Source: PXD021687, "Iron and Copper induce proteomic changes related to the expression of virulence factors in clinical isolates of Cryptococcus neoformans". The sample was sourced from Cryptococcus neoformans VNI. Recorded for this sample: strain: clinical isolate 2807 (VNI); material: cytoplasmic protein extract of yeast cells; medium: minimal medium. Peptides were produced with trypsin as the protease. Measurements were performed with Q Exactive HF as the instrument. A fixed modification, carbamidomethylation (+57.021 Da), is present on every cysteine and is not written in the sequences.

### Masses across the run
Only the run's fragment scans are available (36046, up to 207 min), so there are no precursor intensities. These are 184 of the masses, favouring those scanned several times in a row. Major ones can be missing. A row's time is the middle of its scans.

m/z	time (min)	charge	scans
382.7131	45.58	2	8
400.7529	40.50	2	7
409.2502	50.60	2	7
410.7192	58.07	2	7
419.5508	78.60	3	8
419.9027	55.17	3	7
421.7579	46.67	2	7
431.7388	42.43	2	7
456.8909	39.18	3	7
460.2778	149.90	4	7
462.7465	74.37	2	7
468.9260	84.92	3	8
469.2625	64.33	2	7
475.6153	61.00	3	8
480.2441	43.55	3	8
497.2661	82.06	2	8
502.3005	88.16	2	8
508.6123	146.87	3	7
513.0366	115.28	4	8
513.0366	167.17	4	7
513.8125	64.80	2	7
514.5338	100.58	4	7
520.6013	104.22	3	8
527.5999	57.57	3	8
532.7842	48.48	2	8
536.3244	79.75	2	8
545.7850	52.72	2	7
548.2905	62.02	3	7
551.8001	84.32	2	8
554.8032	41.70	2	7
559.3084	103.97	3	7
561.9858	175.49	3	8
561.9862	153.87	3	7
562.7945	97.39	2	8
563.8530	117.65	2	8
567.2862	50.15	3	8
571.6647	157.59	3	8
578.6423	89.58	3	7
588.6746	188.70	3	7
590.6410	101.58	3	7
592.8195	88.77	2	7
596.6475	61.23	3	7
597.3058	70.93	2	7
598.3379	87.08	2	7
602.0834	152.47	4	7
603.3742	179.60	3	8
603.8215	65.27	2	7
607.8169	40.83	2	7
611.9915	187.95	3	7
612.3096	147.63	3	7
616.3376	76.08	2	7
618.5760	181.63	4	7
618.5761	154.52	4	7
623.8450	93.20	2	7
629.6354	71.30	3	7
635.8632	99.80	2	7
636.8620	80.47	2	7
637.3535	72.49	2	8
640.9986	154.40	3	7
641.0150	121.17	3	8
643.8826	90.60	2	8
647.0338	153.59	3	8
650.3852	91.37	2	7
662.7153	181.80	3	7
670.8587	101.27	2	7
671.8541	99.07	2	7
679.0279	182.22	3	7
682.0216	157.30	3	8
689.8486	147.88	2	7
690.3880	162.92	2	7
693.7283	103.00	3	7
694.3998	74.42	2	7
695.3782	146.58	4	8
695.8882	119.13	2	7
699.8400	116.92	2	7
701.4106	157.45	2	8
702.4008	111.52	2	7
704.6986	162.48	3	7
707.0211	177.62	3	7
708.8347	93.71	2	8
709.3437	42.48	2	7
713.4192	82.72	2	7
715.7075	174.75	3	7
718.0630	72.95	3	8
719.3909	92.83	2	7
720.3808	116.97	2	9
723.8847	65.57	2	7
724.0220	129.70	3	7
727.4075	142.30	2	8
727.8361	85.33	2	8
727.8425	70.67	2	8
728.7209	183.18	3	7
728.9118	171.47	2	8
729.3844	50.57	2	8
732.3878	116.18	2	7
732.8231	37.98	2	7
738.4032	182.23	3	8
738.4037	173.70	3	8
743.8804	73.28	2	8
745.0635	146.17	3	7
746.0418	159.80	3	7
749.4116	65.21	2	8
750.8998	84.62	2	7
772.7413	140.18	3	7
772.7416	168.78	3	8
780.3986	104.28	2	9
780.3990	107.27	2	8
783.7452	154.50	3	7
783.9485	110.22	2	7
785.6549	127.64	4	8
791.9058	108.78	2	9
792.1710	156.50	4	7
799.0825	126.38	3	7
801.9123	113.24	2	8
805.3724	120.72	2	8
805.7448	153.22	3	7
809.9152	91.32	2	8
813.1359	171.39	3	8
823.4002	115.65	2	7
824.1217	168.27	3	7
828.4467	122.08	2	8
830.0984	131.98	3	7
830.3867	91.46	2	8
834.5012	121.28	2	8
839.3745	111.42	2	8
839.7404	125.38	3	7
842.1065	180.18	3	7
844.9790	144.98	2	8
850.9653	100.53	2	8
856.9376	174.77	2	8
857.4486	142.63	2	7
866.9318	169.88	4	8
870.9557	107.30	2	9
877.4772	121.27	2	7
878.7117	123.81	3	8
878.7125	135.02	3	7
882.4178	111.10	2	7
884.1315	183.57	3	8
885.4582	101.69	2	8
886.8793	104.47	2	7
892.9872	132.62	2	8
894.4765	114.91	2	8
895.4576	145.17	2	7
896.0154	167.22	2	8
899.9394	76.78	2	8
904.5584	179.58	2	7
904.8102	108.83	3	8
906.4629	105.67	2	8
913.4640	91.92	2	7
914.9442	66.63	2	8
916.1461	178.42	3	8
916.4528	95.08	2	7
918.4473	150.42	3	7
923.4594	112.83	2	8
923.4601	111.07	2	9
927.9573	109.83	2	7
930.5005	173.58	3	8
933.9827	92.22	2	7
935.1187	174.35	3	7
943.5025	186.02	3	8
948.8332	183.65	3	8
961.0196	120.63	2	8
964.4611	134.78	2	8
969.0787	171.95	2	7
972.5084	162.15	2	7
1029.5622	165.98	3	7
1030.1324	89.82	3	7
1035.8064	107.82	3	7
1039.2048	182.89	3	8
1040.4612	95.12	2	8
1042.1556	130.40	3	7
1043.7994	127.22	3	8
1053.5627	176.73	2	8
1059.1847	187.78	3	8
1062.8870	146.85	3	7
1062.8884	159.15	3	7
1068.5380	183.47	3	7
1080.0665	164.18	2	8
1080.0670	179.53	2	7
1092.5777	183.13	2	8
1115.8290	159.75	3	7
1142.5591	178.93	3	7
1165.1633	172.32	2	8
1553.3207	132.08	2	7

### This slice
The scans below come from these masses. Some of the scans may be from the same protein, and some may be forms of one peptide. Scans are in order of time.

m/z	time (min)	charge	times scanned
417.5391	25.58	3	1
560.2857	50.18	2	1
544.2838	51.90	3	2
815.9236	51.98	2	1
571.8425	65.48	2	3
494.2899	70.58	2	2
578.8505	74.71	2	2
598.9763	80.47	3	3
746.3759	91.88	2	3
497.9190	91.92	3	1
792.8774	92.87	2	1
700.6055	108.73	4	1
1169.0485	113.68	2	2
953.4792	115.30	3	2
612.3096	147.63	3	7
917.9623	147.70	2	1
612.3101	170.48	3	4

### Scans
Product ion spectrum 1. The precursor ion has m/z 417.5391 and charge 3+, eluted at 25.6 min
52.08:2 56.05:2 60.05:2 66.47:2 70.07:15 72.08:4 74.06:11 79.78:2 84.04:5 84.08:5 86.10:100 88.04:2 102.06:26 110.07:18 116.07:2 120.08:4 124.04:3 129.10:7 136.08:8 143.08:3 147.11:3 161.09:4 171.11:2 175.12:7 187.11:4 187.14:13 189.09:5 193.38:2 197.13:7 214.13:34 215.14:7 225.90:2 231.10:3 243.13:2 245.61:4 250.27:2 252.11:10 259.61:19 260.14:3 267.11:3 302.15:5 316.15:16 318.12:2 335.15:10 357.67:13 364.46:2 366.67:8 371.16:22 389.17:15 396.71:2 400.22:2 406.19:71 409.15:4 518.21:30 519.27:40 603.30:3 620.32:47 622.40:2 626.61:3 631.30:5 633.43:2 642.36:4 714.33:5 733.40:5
Proposed peptides:
  HNHELTIACR | 99%
Protein: Spermidine synthase (CNAG_03476, J9VTF4)
Fragment annotation: 175.12 = y1 | 335.15 = y2 | 406.19 = y3 | 519.27 = y4 | 260.14 = y4(2+) | 620.32 = y5 | 733.40 = y6 | 252.11 = b2 | 389.17 = b3 | 518.21 = b4 | 259.61 = b4(2+) | 631.30 = b5 | 316.15 = b5(2+) | 366.67 = b6(2+) | 318.12 = y2-NH3 | 371.16 = b3-H2O | 714.33 = b6-H2O | 357.67 = b6-H2O(2+) | 603.30 = a5 | 187.14 = internal LT-CO | 197.13 = internal LT-H2O | 215.14 = internal LT | 243.13 = internal EL | 267.11 = internal HE | 74.06 = Imm-T | 84.04 = Imm-E-H2O | 86.10 = Imm-L/I | 102.06 = Imm-E | 110.07 = Imm-H

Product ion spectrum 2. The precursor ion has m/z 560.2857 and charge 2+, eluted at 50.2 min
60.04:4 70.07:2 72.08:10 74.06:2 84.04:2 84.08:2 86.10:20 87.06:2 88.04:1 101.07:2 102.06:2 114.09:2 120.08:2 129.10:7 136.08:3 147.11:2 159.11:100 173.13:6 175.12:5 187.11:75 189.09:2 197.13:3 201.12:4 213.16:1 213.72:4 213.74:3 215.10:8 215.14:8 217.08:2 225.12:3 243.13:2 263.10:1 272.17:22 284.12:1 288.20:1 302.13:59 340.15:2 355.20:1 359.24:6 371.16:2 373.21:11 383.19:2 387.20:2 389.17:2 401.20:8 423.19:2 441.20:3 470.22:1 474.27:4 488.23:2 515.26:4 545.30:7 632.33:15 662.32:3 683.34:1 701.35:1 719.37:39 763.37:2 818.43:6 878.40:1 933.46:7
Proposed peptides:
  SVDVSSADALR | 99%
Protein: Spermidine synthase (CNAG_03476, J9VTF4)
Fragment annotation: 175.12 = y1 | 288.20 = y2 | 359.24 = y3 | 474.27 = y4 | 545.30 = y5 | 632.33 = y6 | 719.37 = y7 | 818.43 = y8 | 933.46 = y9 | 187.11 = b2 | 302.13 = b3 | 401.20 = b4 | 488.23 = b5 | 701.35 = y7-H2O | 284.12 = b3-H2O | 383.19 = b4-H2O | 470.22 = b5-H2O | 60.04 = a1 | 159.11 = a2 | 373.21 = a4 | 215.10 = internal VD | 389.17 = internal DVSS | 72.08 = Imm-V | 86.10 = Imm-L/I | 88.04 = Imm-D

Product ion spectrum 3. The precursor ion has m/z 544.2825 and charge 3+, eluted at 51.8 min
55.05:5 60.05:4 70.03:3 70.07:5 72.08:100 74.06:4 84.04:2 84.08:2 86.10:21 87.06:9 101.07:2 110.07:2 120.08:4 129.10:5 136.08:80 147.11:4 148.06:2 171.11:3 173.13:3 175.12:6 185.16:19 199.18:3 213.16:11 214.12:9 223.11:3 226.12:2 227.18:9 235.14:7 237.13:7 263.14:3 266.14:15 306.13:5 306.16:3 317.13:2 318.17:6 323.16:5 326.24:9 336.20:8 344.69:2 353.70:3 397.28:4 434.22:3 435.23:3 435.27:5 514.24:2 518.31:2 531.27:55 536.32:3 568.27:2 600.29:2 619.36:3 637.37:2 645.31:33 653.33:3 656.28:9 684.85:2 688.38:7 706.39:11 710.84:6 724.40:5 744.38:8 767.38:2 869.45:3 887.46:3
Proposed peptides:
  VHVVTTSYVNPQMR | 99%
Protein: Spermidine synthase (CNAG_03476, J9VTF4)
Fragment annotation: 175.12 = y1 | 306.16 = y2 | 434.22 = y3 | 531.27 = y4 | 266.14 = y4(2+) | 645.31 = y5 | 323.16 = y5(2+) | 744.38 = y6 | 237.13 = b2 | 336.20 = b3 | 435.27 = b4 | 536.32 = b5 | 637.37 = b6 | 724.40 = b7 | 887.46 = b8 | 514.24 = y4-NH3 | 518.31 = b5-H2O | 619.36 = b6-H2O | 706.39 = b7-H2O | 353.70 = b7-H2O(2+) | 869.45 = b8-H2O | 435.23 = b8-H2O(2+) | 214.12 = internal VN | 226.12 = internal PQ | 235.14 = internal YV-CO | 263.14 = internal YV | 60.05 = Imm-S | 70.07 = Imm-P | 72.08 = Imm-V | 74.06 = Imm-T | 84.04 = Imm-Q-NH3 | 87.06 = Imm-N | 101.07 = Imm-Q | 110.07 = Imm-H | 136.08 = Imm-Y

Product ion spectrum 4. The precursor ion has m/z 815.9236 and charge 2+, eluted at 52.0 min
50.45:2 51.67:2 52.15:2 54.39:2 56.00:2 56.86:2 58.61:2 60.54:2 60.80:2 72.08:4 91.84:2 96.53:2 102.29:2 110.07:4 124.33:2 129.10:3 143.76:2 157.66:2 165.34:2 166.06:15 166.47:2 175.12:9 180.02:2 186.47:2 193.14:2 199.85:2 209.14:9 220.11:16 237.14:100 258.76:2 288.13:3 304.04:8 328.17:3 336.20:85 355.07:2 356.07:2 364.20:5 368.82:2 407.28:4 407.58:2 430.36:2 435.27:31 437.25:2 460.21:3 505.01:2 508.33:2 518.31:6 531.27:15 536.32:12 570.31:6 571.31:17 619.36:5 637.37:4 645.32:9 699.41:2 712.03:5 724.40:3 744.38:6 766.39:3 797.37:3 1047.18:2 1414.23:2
The same neutral mass as scan 3, in a different charge state and at about the same time. Recurring here: that scan's b4, b5, b6, b7, y1, y4, y5 and y6.
Proposed peptides:
  VHVVTTSYVNPQMR | 99%
Protein: Spermidine synthase (CNAG_03476, J9VTF4)
Fragment annotation: 175.12 = y1 | 531.27 = y4 | 645.32 = y5 | 744.38 = y6 | 766.39 = y13(2+) | 237.14 = b2 | 336.20 = b3 | 435.27 = b4 | 536.32 = b5 | 637.37 = b6 | 724.40 = b7 | 518.31 = b5-H2O | 619.36 = b6-H2O | 209.14 = a2 | 407.28 = a4 | 508.33 = a5 | 437.25 = internal HVVT | 72.08 = Imm-V | 110.07 = Imm-H

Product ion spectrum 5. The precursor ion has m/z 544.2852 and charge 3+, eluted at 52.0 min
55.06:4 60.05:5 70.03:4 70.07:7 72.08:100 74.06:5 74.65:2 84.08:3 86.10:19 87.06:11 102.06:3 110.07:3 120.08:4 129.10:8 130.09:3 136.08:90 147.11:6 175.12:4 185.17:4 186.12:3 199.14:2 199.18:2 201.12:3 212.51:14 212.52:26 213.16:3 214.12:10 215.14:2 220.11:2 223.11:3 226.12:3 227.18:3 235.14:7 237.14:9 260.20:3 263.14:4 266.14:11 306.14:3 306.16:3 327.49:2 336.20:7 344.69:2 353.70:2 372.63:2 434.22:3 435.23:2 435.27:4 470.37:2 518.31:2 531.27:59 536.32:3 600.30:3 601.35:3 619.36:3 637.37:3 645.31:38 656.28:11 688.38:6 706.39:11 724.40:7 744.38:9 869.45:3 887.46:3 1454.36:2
The same neutral mass as scan 4, at another charge and at about the same time. Shared peaks include that scan's b4, b5, b6, b7, y1, y4, y5 and y6.
Proposed peptides:
  VHVVTTSYVNPQMR | 99%
Protein: Spermidine synthase (CNAG_03476, J9VTF4)
Fragment annotation: 175.12 = y1 | 306.16 = y2 | 434.22 = y3 | 531.27 = y4 | 266.14 = y4(2+) | 645.31 = y5 | 744.38 = y6 | 237.14 = b2 | 336.20 = b3 | 435.27 = b4 | 536.32 = b5 | 637.37 = b6 | 724.40 = b7 | 887.46 = b8 | 518.31 = b5-H2O | 619.36 = b6-H2O | 706.39 = b7-H2O | 353.70 = b7-H2O(2+) | 869.45 = b8-H2O | 435.23 = b8-H2O(2+) | 186.12 = internal VN-CO | 199.14 = internal VV | 201.12 = internal VT | 214.12 = internal VN | 226.12 = internal PQ | 235.14 = internal YV-CO | 263.14 = internal YV | 60.05 = Imm-S | 70.07 = Imm-P | 72.08 = Imm-V | 74.06 = Imm-T | 87.06 = Imm-N | 110.07 = Imm-H | 136.08 = Imm-Y

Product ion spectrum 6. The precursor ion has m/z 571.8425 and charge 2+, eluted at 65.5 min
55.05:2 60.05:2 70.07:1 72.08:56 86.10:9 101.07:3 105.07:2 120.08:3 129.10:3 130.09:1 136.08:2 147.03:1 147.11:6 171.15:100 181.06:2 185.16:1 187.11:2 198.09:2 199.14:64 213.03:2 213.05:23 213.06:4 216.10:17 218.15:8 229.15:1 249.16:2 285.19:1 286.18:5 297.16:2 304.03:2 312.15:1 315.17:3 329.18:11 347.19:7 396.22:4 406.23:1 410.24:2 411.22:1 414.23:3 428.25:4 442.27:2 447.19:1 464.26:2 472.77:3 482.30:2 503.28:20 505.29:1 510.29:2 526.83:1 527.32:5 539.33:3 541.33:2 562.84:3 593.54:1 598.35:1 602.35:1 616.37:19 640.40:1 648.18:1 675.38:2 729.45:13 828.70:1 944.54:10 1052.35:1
Proposed peptides:
  VVSQLLGVEAK | 99%
Protein: Spermidine synthase (CNAG_03476, J9VTF4)
Fragment annotation: 147.11 = y1 | 218.15 = y2 | 347.19 = y3 | 503.28 = y5 | 616.37 = y6 | 729.45 = y7 | 944.54 = y9 | 472.77 = y9(2+) | 199.14 = b2 | 286.18 = b3 | 414.23 = b4 | 527.32 = b5 | 640.40 = b6 | 129.10 = y1-H2O | 130.09 = y1-NH3 | 329.18 = y3-H2O | 428.25 = y4-H2O | 598.35 = y6-H2O | 464.26 = y9-NH3(2+) | 396.22 = b4-H2O | 510.29 = b5-NH3 | 171.15 = a2 | 562.84 = precursor-H2O(2+) | 187.11 = internal VS | 198.09 = internal SQ-H2O | 216.10 = internal SQ | 297.16 = internal VSQ-H2O | 315.17 = internal VSQ | 442.27 = internal SQLL | 60.05 = Imm-S | 72.08 = Imm-V | 86.10 = Imm-L/I | 101.07 = Imm-Q

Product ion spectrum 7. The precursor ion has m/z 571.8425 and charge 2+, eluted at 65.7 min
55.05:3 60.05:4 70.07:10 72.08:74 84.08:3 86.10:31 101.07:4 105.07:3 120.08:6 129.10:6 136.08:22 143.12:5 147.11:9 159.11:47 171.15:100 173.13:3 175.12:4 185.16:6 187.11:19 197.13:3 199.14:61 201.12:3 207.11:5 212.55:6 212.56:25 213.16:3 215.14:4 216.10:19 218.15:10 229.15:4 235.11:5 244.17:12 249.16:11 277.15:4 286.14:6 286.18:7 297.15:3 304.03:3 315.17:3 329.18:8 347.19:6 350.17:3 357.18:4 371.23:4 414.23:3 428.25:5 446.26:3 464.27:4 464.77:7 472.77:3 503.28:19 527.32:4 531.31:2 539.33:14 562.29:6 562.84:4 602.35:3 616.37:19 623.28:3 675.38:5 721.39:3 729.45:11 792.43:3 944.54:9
The same precursor as scan 6 and at about the same time. The peaks in common include that scan's y1, y2, y3, y5, y6, y7, y9 and y9(2+).
Proposed peptides:
  VVSQLLGVEAK | 99%
Protein: Spermidine synthase (CNAG_03476, J9VTF4)
Fragment annotation: 147.11 = y1 | 218.15 = y2 | 347.19 = y3 | 446.26 = y4 | 503.28 = y5 | 616.37 = y6 | 729.45 = y7 | 944.54 = y9 | 472.77 = y9(2+) | 199.14 = b2 | 286.18 = b3 | 414.23 = b4 | 527.32 = b5 | 129.10 = y1-H2O | 201.12 = y2-NH3 | 329.18 = y3-H2O | 428.25 = y4-H2O | 171.15 = a2 | 562.84 = precursor-H2O(2+) | 159.11 = internal VS-CO | 187.11 = internal VS | 216.10 = internal SQ | 286.14 = internal GVE | 297.15 = internal VSQ-H2O | 315.17 = internal VSQ | 357.18 = internal GVEA | 60.05 = Imm-S | 72.08 = Imm-V | 84.08 = Imm-K-NH3 | 86.10 = Imm-L/I | 101.07 = Imm-Q

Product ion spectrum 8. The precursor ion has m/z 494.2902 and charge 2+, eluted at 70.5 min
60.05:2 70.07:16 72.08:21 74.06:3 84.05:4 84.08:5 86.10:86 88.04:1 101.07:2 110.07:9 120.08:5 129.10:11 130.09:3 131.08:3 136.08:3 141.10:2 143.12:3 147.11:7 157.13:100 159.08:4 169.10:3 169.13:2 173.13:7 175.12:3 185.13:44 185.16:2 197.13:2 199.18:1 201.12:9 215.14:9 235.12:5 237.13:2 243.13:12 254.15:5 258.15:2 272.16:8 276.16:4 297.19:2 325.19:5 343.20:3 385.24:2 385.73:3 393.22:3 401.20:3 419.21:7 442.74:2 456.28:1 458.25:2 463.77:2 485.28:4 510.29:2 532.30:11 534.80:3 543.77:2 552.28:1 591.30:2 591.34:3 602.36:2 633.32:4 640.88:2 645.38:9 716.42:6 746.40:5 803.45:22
Proposed peptides:
  ALSALLE(me)EK | 90%
Protein: Spermidine synthase (CNAG_03476, J9VTF4)
Fragment annotation: 147.11 = y1 | 276.16 = y2 | 419.21 = y3 | 532.30 = y4 | 645.38 = y5 | 716.42 = y6 | 803.45 = y7 | 185.13 = b2 | 272.16 = b3 | 343.20 = b4 | 456.28 = b5 | 129.10 = y1-H2O | 130.09 = y1-NH3 | 258.15 = y2-H2O | 401.20 = y3-H2O | 393.22 = y7-H2O(2+) | 254.15 = b3-H2O | 325.19 = b4-H2O | 157.13 = a2 | 485.28 = precursor-H2O(2+) | 131.08 = internal SA-CO | 159.08 = internal SA | 173.13 = internal LS-CO | 201.12 = internal LS | 385.24 = internal LSAL | 60.05 = Imm-S | 84.05 = Imm-E-H2O | 84.08 = Imm-K-NH3 | 86.10 = Imm-L/I

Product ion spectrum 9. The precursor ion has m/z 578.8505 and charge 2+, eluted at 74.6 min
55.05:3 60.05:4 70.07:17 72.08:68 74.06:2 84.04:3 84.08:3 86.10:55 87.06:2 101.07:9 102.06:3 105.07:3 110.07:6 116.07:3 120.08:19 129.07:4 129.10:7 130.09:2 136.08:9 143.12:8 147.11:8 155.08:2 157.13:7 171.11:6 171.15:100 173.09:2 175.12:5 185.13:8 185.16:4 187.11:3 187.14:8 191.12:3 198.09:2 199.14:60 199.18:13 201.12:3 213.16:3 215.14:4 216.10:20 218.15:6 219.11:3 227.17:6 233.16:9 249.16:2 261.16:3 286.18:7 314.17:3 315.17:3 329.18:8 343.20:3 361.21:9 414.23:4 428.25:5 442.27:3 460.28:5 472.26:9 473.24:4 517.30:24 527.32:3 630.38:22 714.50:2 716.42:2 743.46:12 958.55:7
Compared with scan 6, the neutral mass is about 14.02 Da heavier. The peaks in common include that scan's b2, b3, b4, b5, y1 and y2. Moved by the same mass: that scan's y3 to 361.21, y5 to 517.30, y6 to 630.38, y7 to 743.46, y9 to 958.55.
Proposed peptides:
  VVSQLLGVE(me)AK | 90%
Protein: Spermidine synthase (CNAG_03476, J9VTF4)
Fragment annotation: 147.11 = y1 | 218.15 = y2 | 361.21 = y3 | 460.28 = y4 | 517.30 = y5 | 630.38 = y6 | 743.46 = y7 | 958.55 = y9 | 199.14 = b2 | 286.18 = b3 | 414.23 = b4 | 527.32 = b5 | 129.10 = y1-H2O | 130.09 = y1-NH3 | 201.12 = y2-NH3 | 343.20 = y3-H2O | 442.27 = y4-H2O | 171.15 = a2 | 143.12 = internal LG-CO | 171.11 = internal LG | 187.11 = internal VS | 198.09 = internal SQ-H2O | 199.18 = internal LL-CO | 216.10 = internal SQ | 227.17 = internal LL | 314.17 = internal VE(me)A | 315.17 = internal VSQ | 329.18 = internal SQL | 428.25 = internal VSQL | 60.05 = Imm-S | 72.08 = Imm-V | 84.04 = Imm-Q-NH3 | 84.08 = Imm-K-NH3 | 86.10 = Imm-L/I | 101.07 = Imm-Q

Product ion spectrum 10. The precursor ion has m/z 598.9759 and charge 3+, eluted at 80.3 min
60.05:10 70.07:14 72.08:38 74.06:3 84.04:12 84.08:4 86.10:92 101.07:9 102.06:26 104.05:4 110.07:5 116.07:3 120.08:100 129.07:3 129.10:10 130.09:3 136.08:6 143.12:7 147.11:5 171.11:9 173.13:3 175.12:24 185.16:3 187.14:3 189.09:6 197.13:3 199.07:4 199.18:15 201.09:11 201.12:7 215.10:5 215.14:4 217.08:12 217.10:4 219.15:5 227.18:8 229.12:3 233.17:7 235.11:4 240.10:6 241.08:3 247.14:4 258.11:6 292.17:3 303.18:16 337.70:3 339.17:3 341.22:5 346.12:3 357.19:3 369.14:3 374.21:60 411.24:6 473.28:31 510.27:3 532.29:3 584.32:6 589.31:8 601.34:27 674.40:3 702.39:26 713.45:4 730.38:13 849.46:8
Proposed peptides:
  FRDLGLFSEEQVAQR | 99%
Protein: Spermidine synthase (CNAG_03476, J9VTF4)
Fragment annotation: 175.12 = y1 | 303.18 = y2 | 374.21 = y3 | 473.28 = y4 | 601.34 = y5 | 730.38 = y6 | 532.29 = b4 | 589.31 = b5 | 702.39 = b6 | 849.46 = b7 | 357.19 = y3-NH3 | 584.32 = y5-NH3 | 674.40 = a6 | 143.12 = internal LG-CO | 171.11 = internal LG | 189.09 = internal SE-CO | 199.07 = internal SE-H2O | 201.12 = internal DL-CO | 217.08 = internal SE | 217.10 = internal FS-H2O | 229.12 = internal DL | 235.11 = internal FS | 240.10 = internal EQ-H2O | 258.11 = internal EQ | 346.12 = internal SEE | 60.05 = Imm-S | 72.08 = Imm-V | 84.04 = Imm-E-H2O | 86.10 = Imm-L/I | 101.07 = Imm-Q | 102.06 = Imm-E | 120.08 = Imm-F

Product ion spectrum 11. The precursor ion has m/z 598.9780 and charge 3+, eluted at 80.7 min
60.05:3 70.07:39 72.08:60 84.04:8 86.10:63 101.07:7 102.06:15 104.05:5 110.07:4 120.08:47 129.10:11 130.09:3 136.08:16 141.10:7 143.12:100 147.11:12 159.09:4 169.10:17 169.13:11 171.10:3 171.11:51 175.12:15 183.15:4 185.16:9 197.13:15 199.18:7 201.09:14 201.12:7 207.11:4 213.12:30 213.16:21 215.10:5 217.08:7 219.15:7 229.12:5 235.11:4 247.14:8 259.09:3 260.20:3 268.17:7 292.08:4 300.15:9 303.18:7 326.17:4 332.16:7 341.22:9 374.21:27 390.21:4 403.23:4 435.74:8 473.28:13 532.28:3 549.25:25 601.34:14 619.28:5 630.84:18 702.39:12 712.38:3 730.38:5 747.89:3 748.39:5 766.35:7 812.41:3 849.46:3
The same precursor as scan 10 and at about the same time. Recurring here: that scan's b6, b7, y1, y2, y3, y4, y5 and y6.
Proposed peptides:
  FRDLGLFSEEQVAQR | 99%
Protein: Spermidine synthase (CNAG_03476, J9VTF4)
Fragment annotation: 175.12 = y1 | 303.18 = y2 | 374.21 = y3 | 473.28 = y4 | 601.34 = y5 | 730.38 = y6 | 532.28 = b4 | 702.39 = b6 | 849.46 = b7 | 712.38 = y6-H2O | 60.05 = Imm-S | 72.08 = Imm-V | 84.04 = Imm-E-H2O | 86.10 = Imm-L/I | 101.07 = Imm-Q | 102.06 = Imm-E | 120.08 = Imm-F

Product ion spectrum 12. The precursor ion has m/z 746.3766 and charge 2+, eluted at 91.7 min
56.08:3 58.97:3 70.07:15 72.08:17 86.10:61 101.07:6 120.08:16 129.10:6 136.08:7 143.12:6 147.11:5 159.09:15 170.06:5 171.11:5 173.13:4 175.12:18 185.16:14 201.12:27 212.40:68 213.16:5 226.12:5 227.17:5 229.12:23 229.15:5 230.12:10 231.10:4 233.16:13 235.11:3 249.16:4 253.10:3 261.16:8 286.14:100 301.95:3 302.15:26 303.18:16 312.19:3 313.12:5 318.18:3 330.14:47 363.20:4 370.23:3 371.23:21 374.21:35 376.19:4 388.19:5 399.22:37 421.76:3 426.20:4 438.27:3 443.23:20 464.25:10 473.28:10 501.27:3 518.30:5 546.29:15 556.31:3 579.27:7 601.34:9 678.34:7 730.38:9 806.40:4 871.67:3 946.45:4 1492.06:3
Against scan 10, this peptide measures about 303.17 Da lighter. Shared peaks include scan 10's y1, y2, y3, y4, y5 and y6. Shifted by that mass: that scan's b4 to 229.12 (b2 here), b5 to 286.14 (b3 here), b6 to 399.22 (b4 here), b7 to 546.29 (b5 here).
Proposed peptides:
  DLGLFSEEQVAQR | 99%
Protein: Spermidine synthase (CNAG_03476, J9VTF4)
Fragment annotation: 175.12 = y1 | 303.18 = y2 | 374.21 = y3 | 473.28 = y4 | 601.34 = y5 | 730.38 = y6 | 946.45 = y8 | 229.12 = b2 | 286.14 = b3 | 399.22 = b4 | 546.29 = b5 | 201.12 = a2 | 371.23 = a4 | 518.30 = a5 | 143.12 = internal LG-CO | 171.11 = internal LG | 233.16 = internal LF-CO | 235.11 = internal FS | 261.16 = internal LF | 318.18 = internal GLF | 72.08 = Imm-V | 86.10 = Imm-L/I | 101.07 = Imm-Q | 120.08 = Imm-F

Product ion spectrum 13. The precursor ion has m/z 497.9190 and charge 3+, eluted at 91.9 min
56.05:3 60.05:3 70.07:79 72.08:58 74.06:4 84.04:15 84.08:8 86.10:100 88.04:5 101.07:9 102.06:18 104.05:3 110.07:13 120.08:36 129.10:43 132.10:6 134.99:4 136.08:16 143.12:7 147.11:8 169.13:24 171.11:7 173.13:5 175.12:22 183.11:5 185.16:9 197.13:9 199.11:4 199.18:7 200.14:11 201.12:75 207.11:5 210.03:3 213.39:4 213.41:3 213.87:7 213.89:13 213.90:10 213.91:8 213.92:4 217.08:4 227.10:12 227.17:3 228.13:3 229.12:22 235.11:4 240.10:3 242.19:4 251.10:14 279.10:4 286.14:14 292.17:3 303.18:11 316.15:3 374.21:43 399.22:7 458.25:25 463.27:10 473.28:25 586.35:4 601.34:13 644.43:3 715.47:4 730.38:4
The same neutral mass as scan 12, in a different charge state and at about the same time. Recurring here: that scan's b3, b4, y1, y2, y3, y4, y5 and y6.
Proposed peptides:
  DLGLFSEEQVAQR | 99%
Protein: Spermidine synthase (CNAG_03476, J9VTF4)
Fragment annotation: 175.12 = y1 | 303.18 = y2 | 374.21 = y3 | 473.28 = y4 | 601.34 = y5 | 730.38 = y6 | 229.12 = b2 | 286.14 = b3 | 399.22 = b4 | 88.04 = a1 | 201.12 = a2 | 143.12 = internal LG-CO | 171.11 = internal LG | 200.14 = internal QV-CO | 207.11 = internal FS-CO | 217.08 = internal SE | 228.13 = internal QV | 235.11 = internal FS | 60.05 = Imm-S | 72.08 = Imm-V | 84.04 = Imm-E-H2O | 86.10 = Imm-L/I | 101.07 = Imm-Q | 102.06 = Imm-E | 120.08 = Imm-F

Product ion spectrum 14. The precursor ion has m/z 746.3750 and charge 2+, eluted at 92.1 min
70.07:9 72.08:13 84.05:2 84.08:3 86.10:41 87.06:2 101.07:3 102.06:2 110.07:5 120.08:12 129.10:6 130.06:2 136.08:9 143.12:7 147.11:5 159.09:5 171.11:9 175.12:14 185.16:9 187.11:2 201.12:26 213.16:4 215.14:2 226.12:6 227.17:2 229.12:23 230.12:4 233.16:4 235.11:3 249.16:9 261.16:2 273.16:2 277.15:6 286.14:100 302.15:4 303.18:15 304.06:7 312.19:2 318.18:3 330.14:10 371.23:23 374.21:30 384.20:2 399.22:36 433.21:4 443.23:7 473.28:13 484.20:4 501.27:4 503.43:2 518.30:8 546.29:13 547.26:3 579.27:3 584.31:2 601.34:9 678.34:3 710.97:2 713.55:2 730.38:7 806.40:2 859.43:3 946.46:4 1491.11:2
The same neutral mass as scan 13, in a different charge state and at about the same time. Recurring here: that scan's b3, b4, y1, y2, y3, y4, y5 and y6.
Proposed peptides:
  DLGLFSEEQVAQR | 99%
Protein: Spermidine synthase (CNAG_03476, J9VTF4)
Fragment annotation: 175.12 = y1 | 303.18 = y2 | 374.21 = y3 | 473.28 = y4 | 601.34 = y5 | 730.38 = y6 | 859.43 = y7 | 946.46 = y8 | 547.26 = y9(2+) | 229.12 = b2 | 286.14 = b3 | 399.22 = b4 | 546.29 = b5 | 584.31 = y5-NH3 | 201.12 = a2 | 371.23 = a4 | 518.30 = a5 | 143.12 = internal LG-CO | 171.11 = internal LG | 233.16 = internal LF-CO | 235.11 = internal FS | 261.16 = internal LF | 318.18 = internal GLF | 72.08 = Imm-V | 84.05 = Imm-E-H2O | 86.10 = Imm-L/I | 101.07 = Imm-Q | 102.06 = Imm-E | 120.08 = Imm-F

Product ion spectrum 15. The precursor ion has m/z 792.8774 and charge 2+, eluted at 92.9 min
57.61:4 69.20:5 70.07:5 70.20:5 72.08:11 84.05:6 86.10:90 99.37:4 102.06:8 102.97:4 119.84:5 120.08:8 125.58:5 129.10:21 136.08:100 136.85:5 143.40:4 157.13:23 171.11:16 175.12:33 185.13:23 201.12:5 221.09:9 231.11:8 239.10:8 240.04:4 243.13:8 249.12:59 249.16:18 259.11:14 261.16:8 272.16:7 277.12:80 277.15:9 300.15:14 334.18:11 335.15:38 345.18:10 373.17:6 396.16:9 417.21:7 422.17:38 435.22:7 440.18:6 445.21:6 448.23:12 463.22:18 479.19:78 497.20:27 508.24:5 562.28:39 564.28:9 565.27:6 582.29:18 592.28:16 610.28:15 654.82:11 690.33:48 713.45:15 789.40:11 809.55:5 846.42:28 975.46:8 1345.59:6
Proposed peptides:
  EFYGLEGVQNLCR | 99%
Protein: Spermidine synthase (CNAG_03476, J9VTF4)
Fragment annotation: 175.12 = y1 | 335.15 = y2 | 448.23 = y3 | 562.28 = y4 | 690.33 = y5 | 789.40 = y6 | 846.42 = y7 | 975.46 = y8 | 654.82 = y11(2+) | 277.12 = b2 | 440.18 = b3 | 497.20 = b4 | 610.28 = b5 | 564.28 = y10-H2O(2+) | 259.11 = b2-H2O | 422.17 = b3-H2O | 479.19 = b4-H2O | 592.28 = b5-H2O | 102.06 = a1 | 249.12 = a2 | 582.29 = a5 | 171.11 = internal GL | 221.09 = internal YG | 243.13 = internal LE | 300.15 = internal GLE | 334.18 = internal YGL | 463.22 = internal YGLE | 72.08 = Imm-V | 84.05 = Imm-E-H2O | 86.10 = Imm-L/I | 120.08 = Imm-F | 136.08 = Imm-Y

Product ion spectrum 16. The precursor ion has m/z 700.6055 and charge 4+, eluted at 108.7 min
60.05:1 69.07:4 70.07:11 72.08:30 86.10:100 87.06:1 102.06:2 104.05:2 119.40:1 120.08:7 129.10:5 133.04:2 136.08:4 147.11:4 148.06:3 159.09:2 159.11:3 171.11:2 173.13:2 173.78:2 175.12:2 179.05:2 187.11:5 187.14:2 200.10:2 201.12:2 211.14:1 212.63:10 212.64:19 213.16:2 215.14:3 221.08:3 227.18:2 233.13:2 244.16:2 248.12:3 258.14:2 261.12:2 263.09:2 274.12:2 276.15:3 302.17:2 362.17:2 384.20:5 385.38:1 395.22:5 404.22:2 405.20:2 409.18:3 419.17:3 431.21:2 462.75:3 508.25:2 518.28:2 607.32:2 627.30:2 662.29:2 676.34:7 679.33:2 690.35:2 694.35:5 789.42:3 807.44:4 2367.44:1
Proposed peptides:
  GHDVVVSLIPYTYHAQVMEAALEEK | 90%
Protein: Spermidine synthase (CNAG_03476, J9VTF4)
Fragment annotation: 147.11 = y1 | 276.15 = y2 | 405.20 = y3 | 518.28 = y4 | 627.30 = y16(3+) | 409.18 = b4 | 508.25 = b5 | 607.32 = b6 | 694.35 = b7 | 807.44 = b8 | 404.22 = b8(2+) | 129.10 = y1-H2O | 258.14 = y2-H2O | 676.34 = b7-H2O | 789.42 = b8-H2O | 395.22 = b8-H2O(2+) | 159.11 = internal VS-CO | 173.13 = internal SL-CO | 187.11 = internal VS | 200.10 = internal AQ | 201.12 = internal SL | 211.14 = internal IP | 227.18 = internal LI | 233.13 = internal PY-CO | 261.12 = internal PY | 362.17 = internal PYT | 662.29 = internal PYTYH | 60.05 = Imm-S | 70.07 = Imm-P | 72.08 = Imm-V | 86.10 = Imm-L/I | 102.06 = Imm-E | 104.05 = Imm-M | 136.08 = Imm-Y

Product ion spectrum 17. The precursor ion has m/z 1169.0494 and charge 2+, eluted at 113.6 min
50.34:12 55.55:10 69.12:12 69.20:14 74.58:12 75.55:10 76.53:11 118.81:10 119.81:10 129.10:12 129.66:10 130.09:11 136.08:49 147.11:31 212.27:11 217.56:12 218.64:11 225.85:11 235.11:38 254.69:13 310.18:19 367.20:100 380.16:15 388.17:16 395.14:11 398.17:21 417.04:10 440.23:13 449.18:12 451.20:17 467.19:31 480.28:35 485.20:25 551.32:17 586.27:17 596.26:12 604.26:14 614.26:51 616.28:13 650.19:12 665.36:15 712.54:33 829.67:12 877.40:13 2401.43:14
Proposed peptides:
  SFYSFCGGLVEPAAADNALGYK | 90%
Protein: Spermidine synthase (CNAG_03476, J9VTF4)
Fragment annotation: 147.11 = y1 | 310.18 = y2 | 367.20 = y3 | 480.28 = y4 | 551.32 = y5 | 665.36 = y6 | 235.11 = b2 | 398.17 = b3 | 485.20 = b4 | 129.10 = y1-H2O | 130.09 = y1-NH3 | 380.16 = b3-H2O | 467.19 = b4-H2O | 614.26 = b5-H2O | 388.17 = internal CGGL | 395.14 = internal SFC | 136.08 = Imm-Y

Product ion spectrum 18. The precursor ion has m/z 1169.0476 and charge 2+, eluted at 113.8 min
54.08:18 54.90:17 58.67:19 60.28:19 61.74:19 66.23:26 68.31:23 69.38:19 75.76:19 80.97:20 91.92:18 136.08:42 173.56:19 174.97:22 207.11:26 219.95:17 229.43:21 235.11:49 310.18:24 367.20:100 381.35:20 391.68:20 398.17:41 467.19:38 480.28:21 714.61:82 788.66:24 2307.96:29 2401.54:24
Same precursor as scan 17 and at about the same time. Recurring here: that scan's b2, b3, y2, y3 and y4.
Proposed peptides:
  SFYSFCGGLVEPAAADNALGYK | 60%
  anything else | 40%
Protein: Spermidine synthase (CNAG_03476, J9VTF4), if the peptide is right
Fragment annotation: 310.18 = y2 | 367.20 = y3 | 480.28 = y4 | 235.11 = b2 | 398.17 = b3 | 467.19 = b4-H2O | 207.11 = a2 | 136.08 = Imm-Y

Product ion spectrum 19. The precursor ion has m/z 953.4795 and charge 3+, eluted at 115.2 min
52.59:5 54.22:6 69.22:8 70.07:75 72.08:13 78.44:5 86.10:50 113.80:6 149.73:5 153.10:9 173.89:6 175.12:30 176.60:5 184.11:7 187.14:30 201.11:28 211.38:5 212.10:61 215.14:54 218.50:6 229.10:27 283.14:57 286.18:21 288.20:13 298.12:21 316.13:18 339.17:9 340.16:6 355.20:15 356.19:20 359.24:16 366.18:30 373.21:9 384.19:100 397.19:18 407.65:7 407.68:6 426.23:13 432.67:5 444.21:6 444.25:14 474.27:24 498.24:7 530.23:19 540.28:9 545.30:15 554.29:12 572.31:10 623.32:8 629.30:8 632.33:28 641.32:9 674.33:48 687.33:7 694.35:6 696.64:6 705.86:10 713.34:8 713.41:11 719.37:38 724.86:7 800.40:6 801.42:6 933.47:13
Relative to scan 2, the neutral mass is about 1738.86 Da heavier. Recurring here: scan 2's y1, y2, y3, y4, y5, y6, y7 and y9.
Proposed peptides:
  TLASAQDLASGLPNATPMSVDVSSADALR | 99%
Protein: Spermidine synthase (CNAG_03476, J9VTF4)
Fragment annotation: 175.12 = y1 | 288.20 = y2 | 359.24 = y3 | 474.27 = y4 | 545.30 = y5 | 632.33 = y6 | 719.37 = y7 | 933.47 = y9 | 674.33 = y13(2+) | 724.86 = y14(2+) | 215.14 = b2 | 286.18 = b3 | 373.21 = b4 | 444.25 = b5 | 572.31 = b6 | 687.33 = b7 | 355.20 = b4-H2O | 426.23 = b5-H2O | 554.29 = b6-H2O | 187.14 = a2 | 184.11 = internal PN-CO | 201.11 = internal PM-CO | 212.10 = internal PN | 229.10 = internal PM | 283.14 = internal PNA | 298.12 = internal PMS-H2O | 316.13 = internal PMS | 384.19 = internal PNAT | 530.23 = internal PMSVD | 629.30 = internal PMSVDV | 70.07 = Imm-P | 72.08 = Imm-V | 86.10 = Imm-L/I

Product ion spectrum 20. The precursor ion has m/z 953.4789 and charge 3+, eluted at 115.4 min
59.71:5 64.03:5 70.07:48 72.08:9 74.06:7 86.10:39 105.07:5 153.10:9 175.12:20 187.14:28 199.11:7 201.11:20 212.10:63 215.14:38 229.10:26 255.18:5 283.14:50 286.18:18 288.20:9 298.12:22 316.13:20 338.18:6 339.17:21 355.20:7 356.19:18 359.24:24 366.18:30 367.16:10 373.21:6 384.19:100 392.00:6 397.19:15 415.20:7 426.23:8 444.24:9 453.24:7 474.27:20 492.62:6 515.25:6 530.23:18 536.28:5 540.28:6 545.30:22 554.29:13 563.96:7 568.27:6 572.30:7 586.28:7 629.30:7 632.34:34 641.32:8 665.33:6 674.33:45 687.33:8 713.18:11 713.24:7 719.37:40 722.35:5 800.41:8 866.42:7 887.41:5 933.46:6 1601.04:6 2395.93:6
Same precursor as scan 19 and at about the same time. Shared peaks include that scan's y2, y3, y4, y5, y6, y7, y9 and y13(2+).
Proposed peptides:
  TLASAQDLASGLPNATPMSVDVSSADALR | 99%
Protein: Spermidine synthase (CNAG_03476, J9VTF4)
Fragment annotation: 175.12 = y1 | 288.20 = y2 | 359.24 = y3 | 474.27 = y4 | 545.30 = y5 | 632.34 = y6 | 719.37 = y7 | 933.46 = y9 | 674.33 = y13(2+) | 215.14 = b2 | 286.18 = b3 | 373.21 = b4 | 444.24 = b5 | 572.30 = b6 | 687.33 = b7 | 800.41 = b8 | 665.33 = y13-H2O(2+) | 355.20 = b4-H2O | 426.23 = b5-H2O | 554.29 = b6-H2O | 74.06 = a1 | 187.14 = a2 | 199.11 = internal TP | 201.11 = internal PM-CO | 212.10 = internal PN | 229.10 = internal PM | 283.14 = internal PNA | 298.12 = internal PMS-H2O | 316.13 = internal PMS | 384.19 = internal PNAT | 415.20 = internal PMSV | 530.23 = internal PMSVD | 629.30 = internal PMSVDV | 70.07 = Imm-P | 72.08 = Imm-V | 86.10 = Imm-L/I

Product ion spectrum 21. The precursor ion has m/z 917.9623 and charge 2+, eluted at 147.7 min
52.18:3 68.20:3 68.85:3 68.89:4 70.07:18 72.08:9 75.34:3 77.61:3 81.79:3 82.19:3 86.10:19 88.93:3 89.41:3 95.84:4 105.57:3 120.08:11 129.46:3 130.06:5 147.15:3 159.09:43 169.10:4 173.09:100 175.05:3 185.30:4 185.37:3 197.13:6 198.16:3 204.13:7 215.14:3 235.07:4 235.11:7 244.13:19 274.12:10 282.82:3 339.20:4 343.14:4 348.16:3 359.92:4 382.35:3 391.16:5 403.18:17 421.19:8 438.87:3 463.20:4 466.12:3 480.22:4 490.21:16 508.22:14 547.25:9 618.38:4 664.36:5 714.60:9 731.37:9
Proposed peptides:
  FSWSPVGVLMALNNDGK | 90%
Protein: Spermidine synthase (CNAG_03476, J9VTF4)
Fragment annotation: 204.13 = y2 | 547.25 = y5 | 731.37 = y7 | 664.36 = y13(2+) | 235.11 = b2 | 421.19 = b3 | 508.22 = b4 | 403.18 = b3-H2O | 490.21 = b4-H2O | 480.22 = a4 | 197.13 = internal PV | 274.12 = internal SW | 70.07 = Imm-P | 72.08 = Imm-V | 86.10 = Imm-L/I | 120.08 = Imm-F | 159.09 = Imm-W

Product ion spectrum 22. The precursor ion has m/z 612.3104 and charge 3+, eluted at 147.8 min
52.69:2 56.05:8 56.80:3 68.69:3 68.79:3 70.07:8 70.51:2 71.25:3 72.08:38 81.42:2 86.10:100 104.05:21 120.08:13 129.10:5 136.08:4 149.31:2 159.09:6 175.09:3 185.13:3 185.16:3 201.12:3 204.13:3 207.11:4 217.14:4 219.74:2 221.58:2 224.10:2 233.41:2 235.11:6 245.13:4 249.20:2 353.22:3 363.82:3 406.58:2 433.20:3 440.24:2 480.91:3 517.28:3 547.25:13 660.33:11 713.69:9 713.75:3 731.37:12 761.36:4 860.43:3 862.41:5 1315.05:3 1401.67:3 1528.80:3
The same neutral mass as scan 21, in a different charge state and at about the same time. Shared peaks include scan 21's b2, y2, y5 and y7.
Proposed peptides:
  FSWSPVGVLMALNNDGK | 99%
Protein: Spermidine synthase (CNAG_03476, J9VTF4)
Fragment annotation: 204.13 = y2 | 433.20 = y4 | 547.25 = y5 | 660.33 = y6 | 731.37 = y7 | 862.41 = y8 | 235.11 = b2 | 761.36 = b7 | 860.43 = b8 | 129.10 = y1-H2O | 207.11 = a2 | 185.13 = internal AL | 217.14 = internal LM-CO | 245.13 = internal LM | 353.22 = internal PVGV | 70.07 = Imm-P | 72.08 = Imm-V | 86.10 = Imm-L/I | 104.05 = Imm-M | 120.08 = Imm-F | 159.09 = Imm-W

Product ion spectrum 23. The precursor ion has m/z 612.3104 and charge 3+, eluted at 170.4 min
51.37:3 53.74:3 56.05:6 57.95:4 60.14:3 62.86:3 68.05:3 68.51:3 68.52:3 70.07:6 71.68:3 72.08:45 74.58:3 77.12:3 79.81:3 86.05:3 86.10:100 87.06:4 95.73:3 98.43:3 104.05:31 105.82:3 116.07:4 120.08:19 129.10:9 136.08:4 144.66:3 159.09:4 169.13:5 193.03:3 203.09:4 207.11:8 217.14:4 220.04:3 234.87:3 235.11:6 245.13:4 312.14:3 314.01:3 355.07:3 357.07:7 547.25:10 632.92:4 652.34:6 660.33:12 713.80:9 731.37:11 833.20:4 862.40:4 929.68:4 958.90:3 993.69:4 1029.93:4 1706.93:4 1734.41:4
Same precursor as scan 22, but 23 min later. Shared peaks include scan 22's b2, y5, y6, y7 and y8.
Proposed peptides:
  FSWSPVGVLMALNNDGK | 90%
Protein: Spermidine synthase (CNAG_03476, J9VTF4)
Fragment annotation: 547.25 = y5 | 660.33 = y6 | 731.37 = y7 | 862.40 = y8 | 235.11 = b2 | 129.10 = y1-H2O | 207.11 = a2 | 203.09 = internal MA | 217.14 = internal LM-CO | 245.13 = internal LM | 70.07 = Imm-P | 72.08 = Imm-V | 86.10 = Imm-L/I | 87.06 = Imm-N | 104.05 = Imm-M | 120.08 = Imm-F | 159.09 = Imm-W

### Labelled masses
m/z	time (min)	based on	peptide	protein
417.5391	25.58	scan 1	HNHELTIACR	Spermidine synthase (J9VTF4)
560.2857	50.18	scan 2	SVDVSSADALR	Spermidine synthase (J9VTF4)
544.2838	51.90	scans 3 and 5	VHVVTTSYVNPQMR	Spermidine synthase (J9VTF4)
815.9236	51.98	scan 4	VHVVTTSYVNPQMR	Spermidine synthase (J9VTF4)
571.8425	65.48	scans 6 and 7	VVSQLLGVEAK	Spermidine synthase (J9VTF4)
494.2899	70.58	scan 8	ALSALLE(me)EK	Spermidine synthase (J9VTF4)
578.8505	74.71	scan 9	VVSQLLGVE(me)AK	Spermidine synthase (J9VTF4)
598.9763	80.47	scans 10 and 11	FRDLGLFSEEQVAQR	Spermidine synthase (J9VTF4)
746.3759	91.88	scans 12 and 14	DLGLFSEEQVAQR	Spermidine synthase (J9VTF4)
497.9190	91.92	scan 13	DLGLFSEEQVAQR	Spermidine synthase (J9VTF4)
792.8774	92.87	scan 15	EFYGLEGVQNLCR	Spermidine synthase (J9VTF4)
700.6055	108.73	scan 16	GHDVVVSLIPYTYHAQVMEAALEEK	Spermidine synthase (J9VTF4)
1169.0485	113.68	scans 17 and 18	SFYSFCGGLVEPAAADNALGYK	Spermidine synthase (J9VTF4)
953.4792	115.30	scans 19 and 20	TLASAQDLASGLPNATPMSVDVSSADALR	Spermidine synthase (J9VTF4)
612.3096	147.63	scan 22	FSWSPVGVLMALNNDGK	Spermidine synthase (J9VTF4)
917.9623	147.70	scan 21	FSWSPVGVLMALNNDGK	Spermidine synthase (J9VTF4)
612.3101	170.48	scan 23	FSWSPVGVLMALNNDGK	Spermidine synthase (J9VTF4)

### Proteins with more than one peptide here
- Scans 1, 2, 3, 4, 5, 6, 7, 8, 9, 10, 11, 12, 13, 14, 15, 16, 17, 19, 20, 21, 22 and 23: 12 peptides of Spermidine synthase (CNAG_03476, J9VTF4). These scans cover residues 328-366, 371-409, 453-491, 534-546, 587-597, 622-636 and 642-650 of its 750 residues. Scan 18 may belong here too.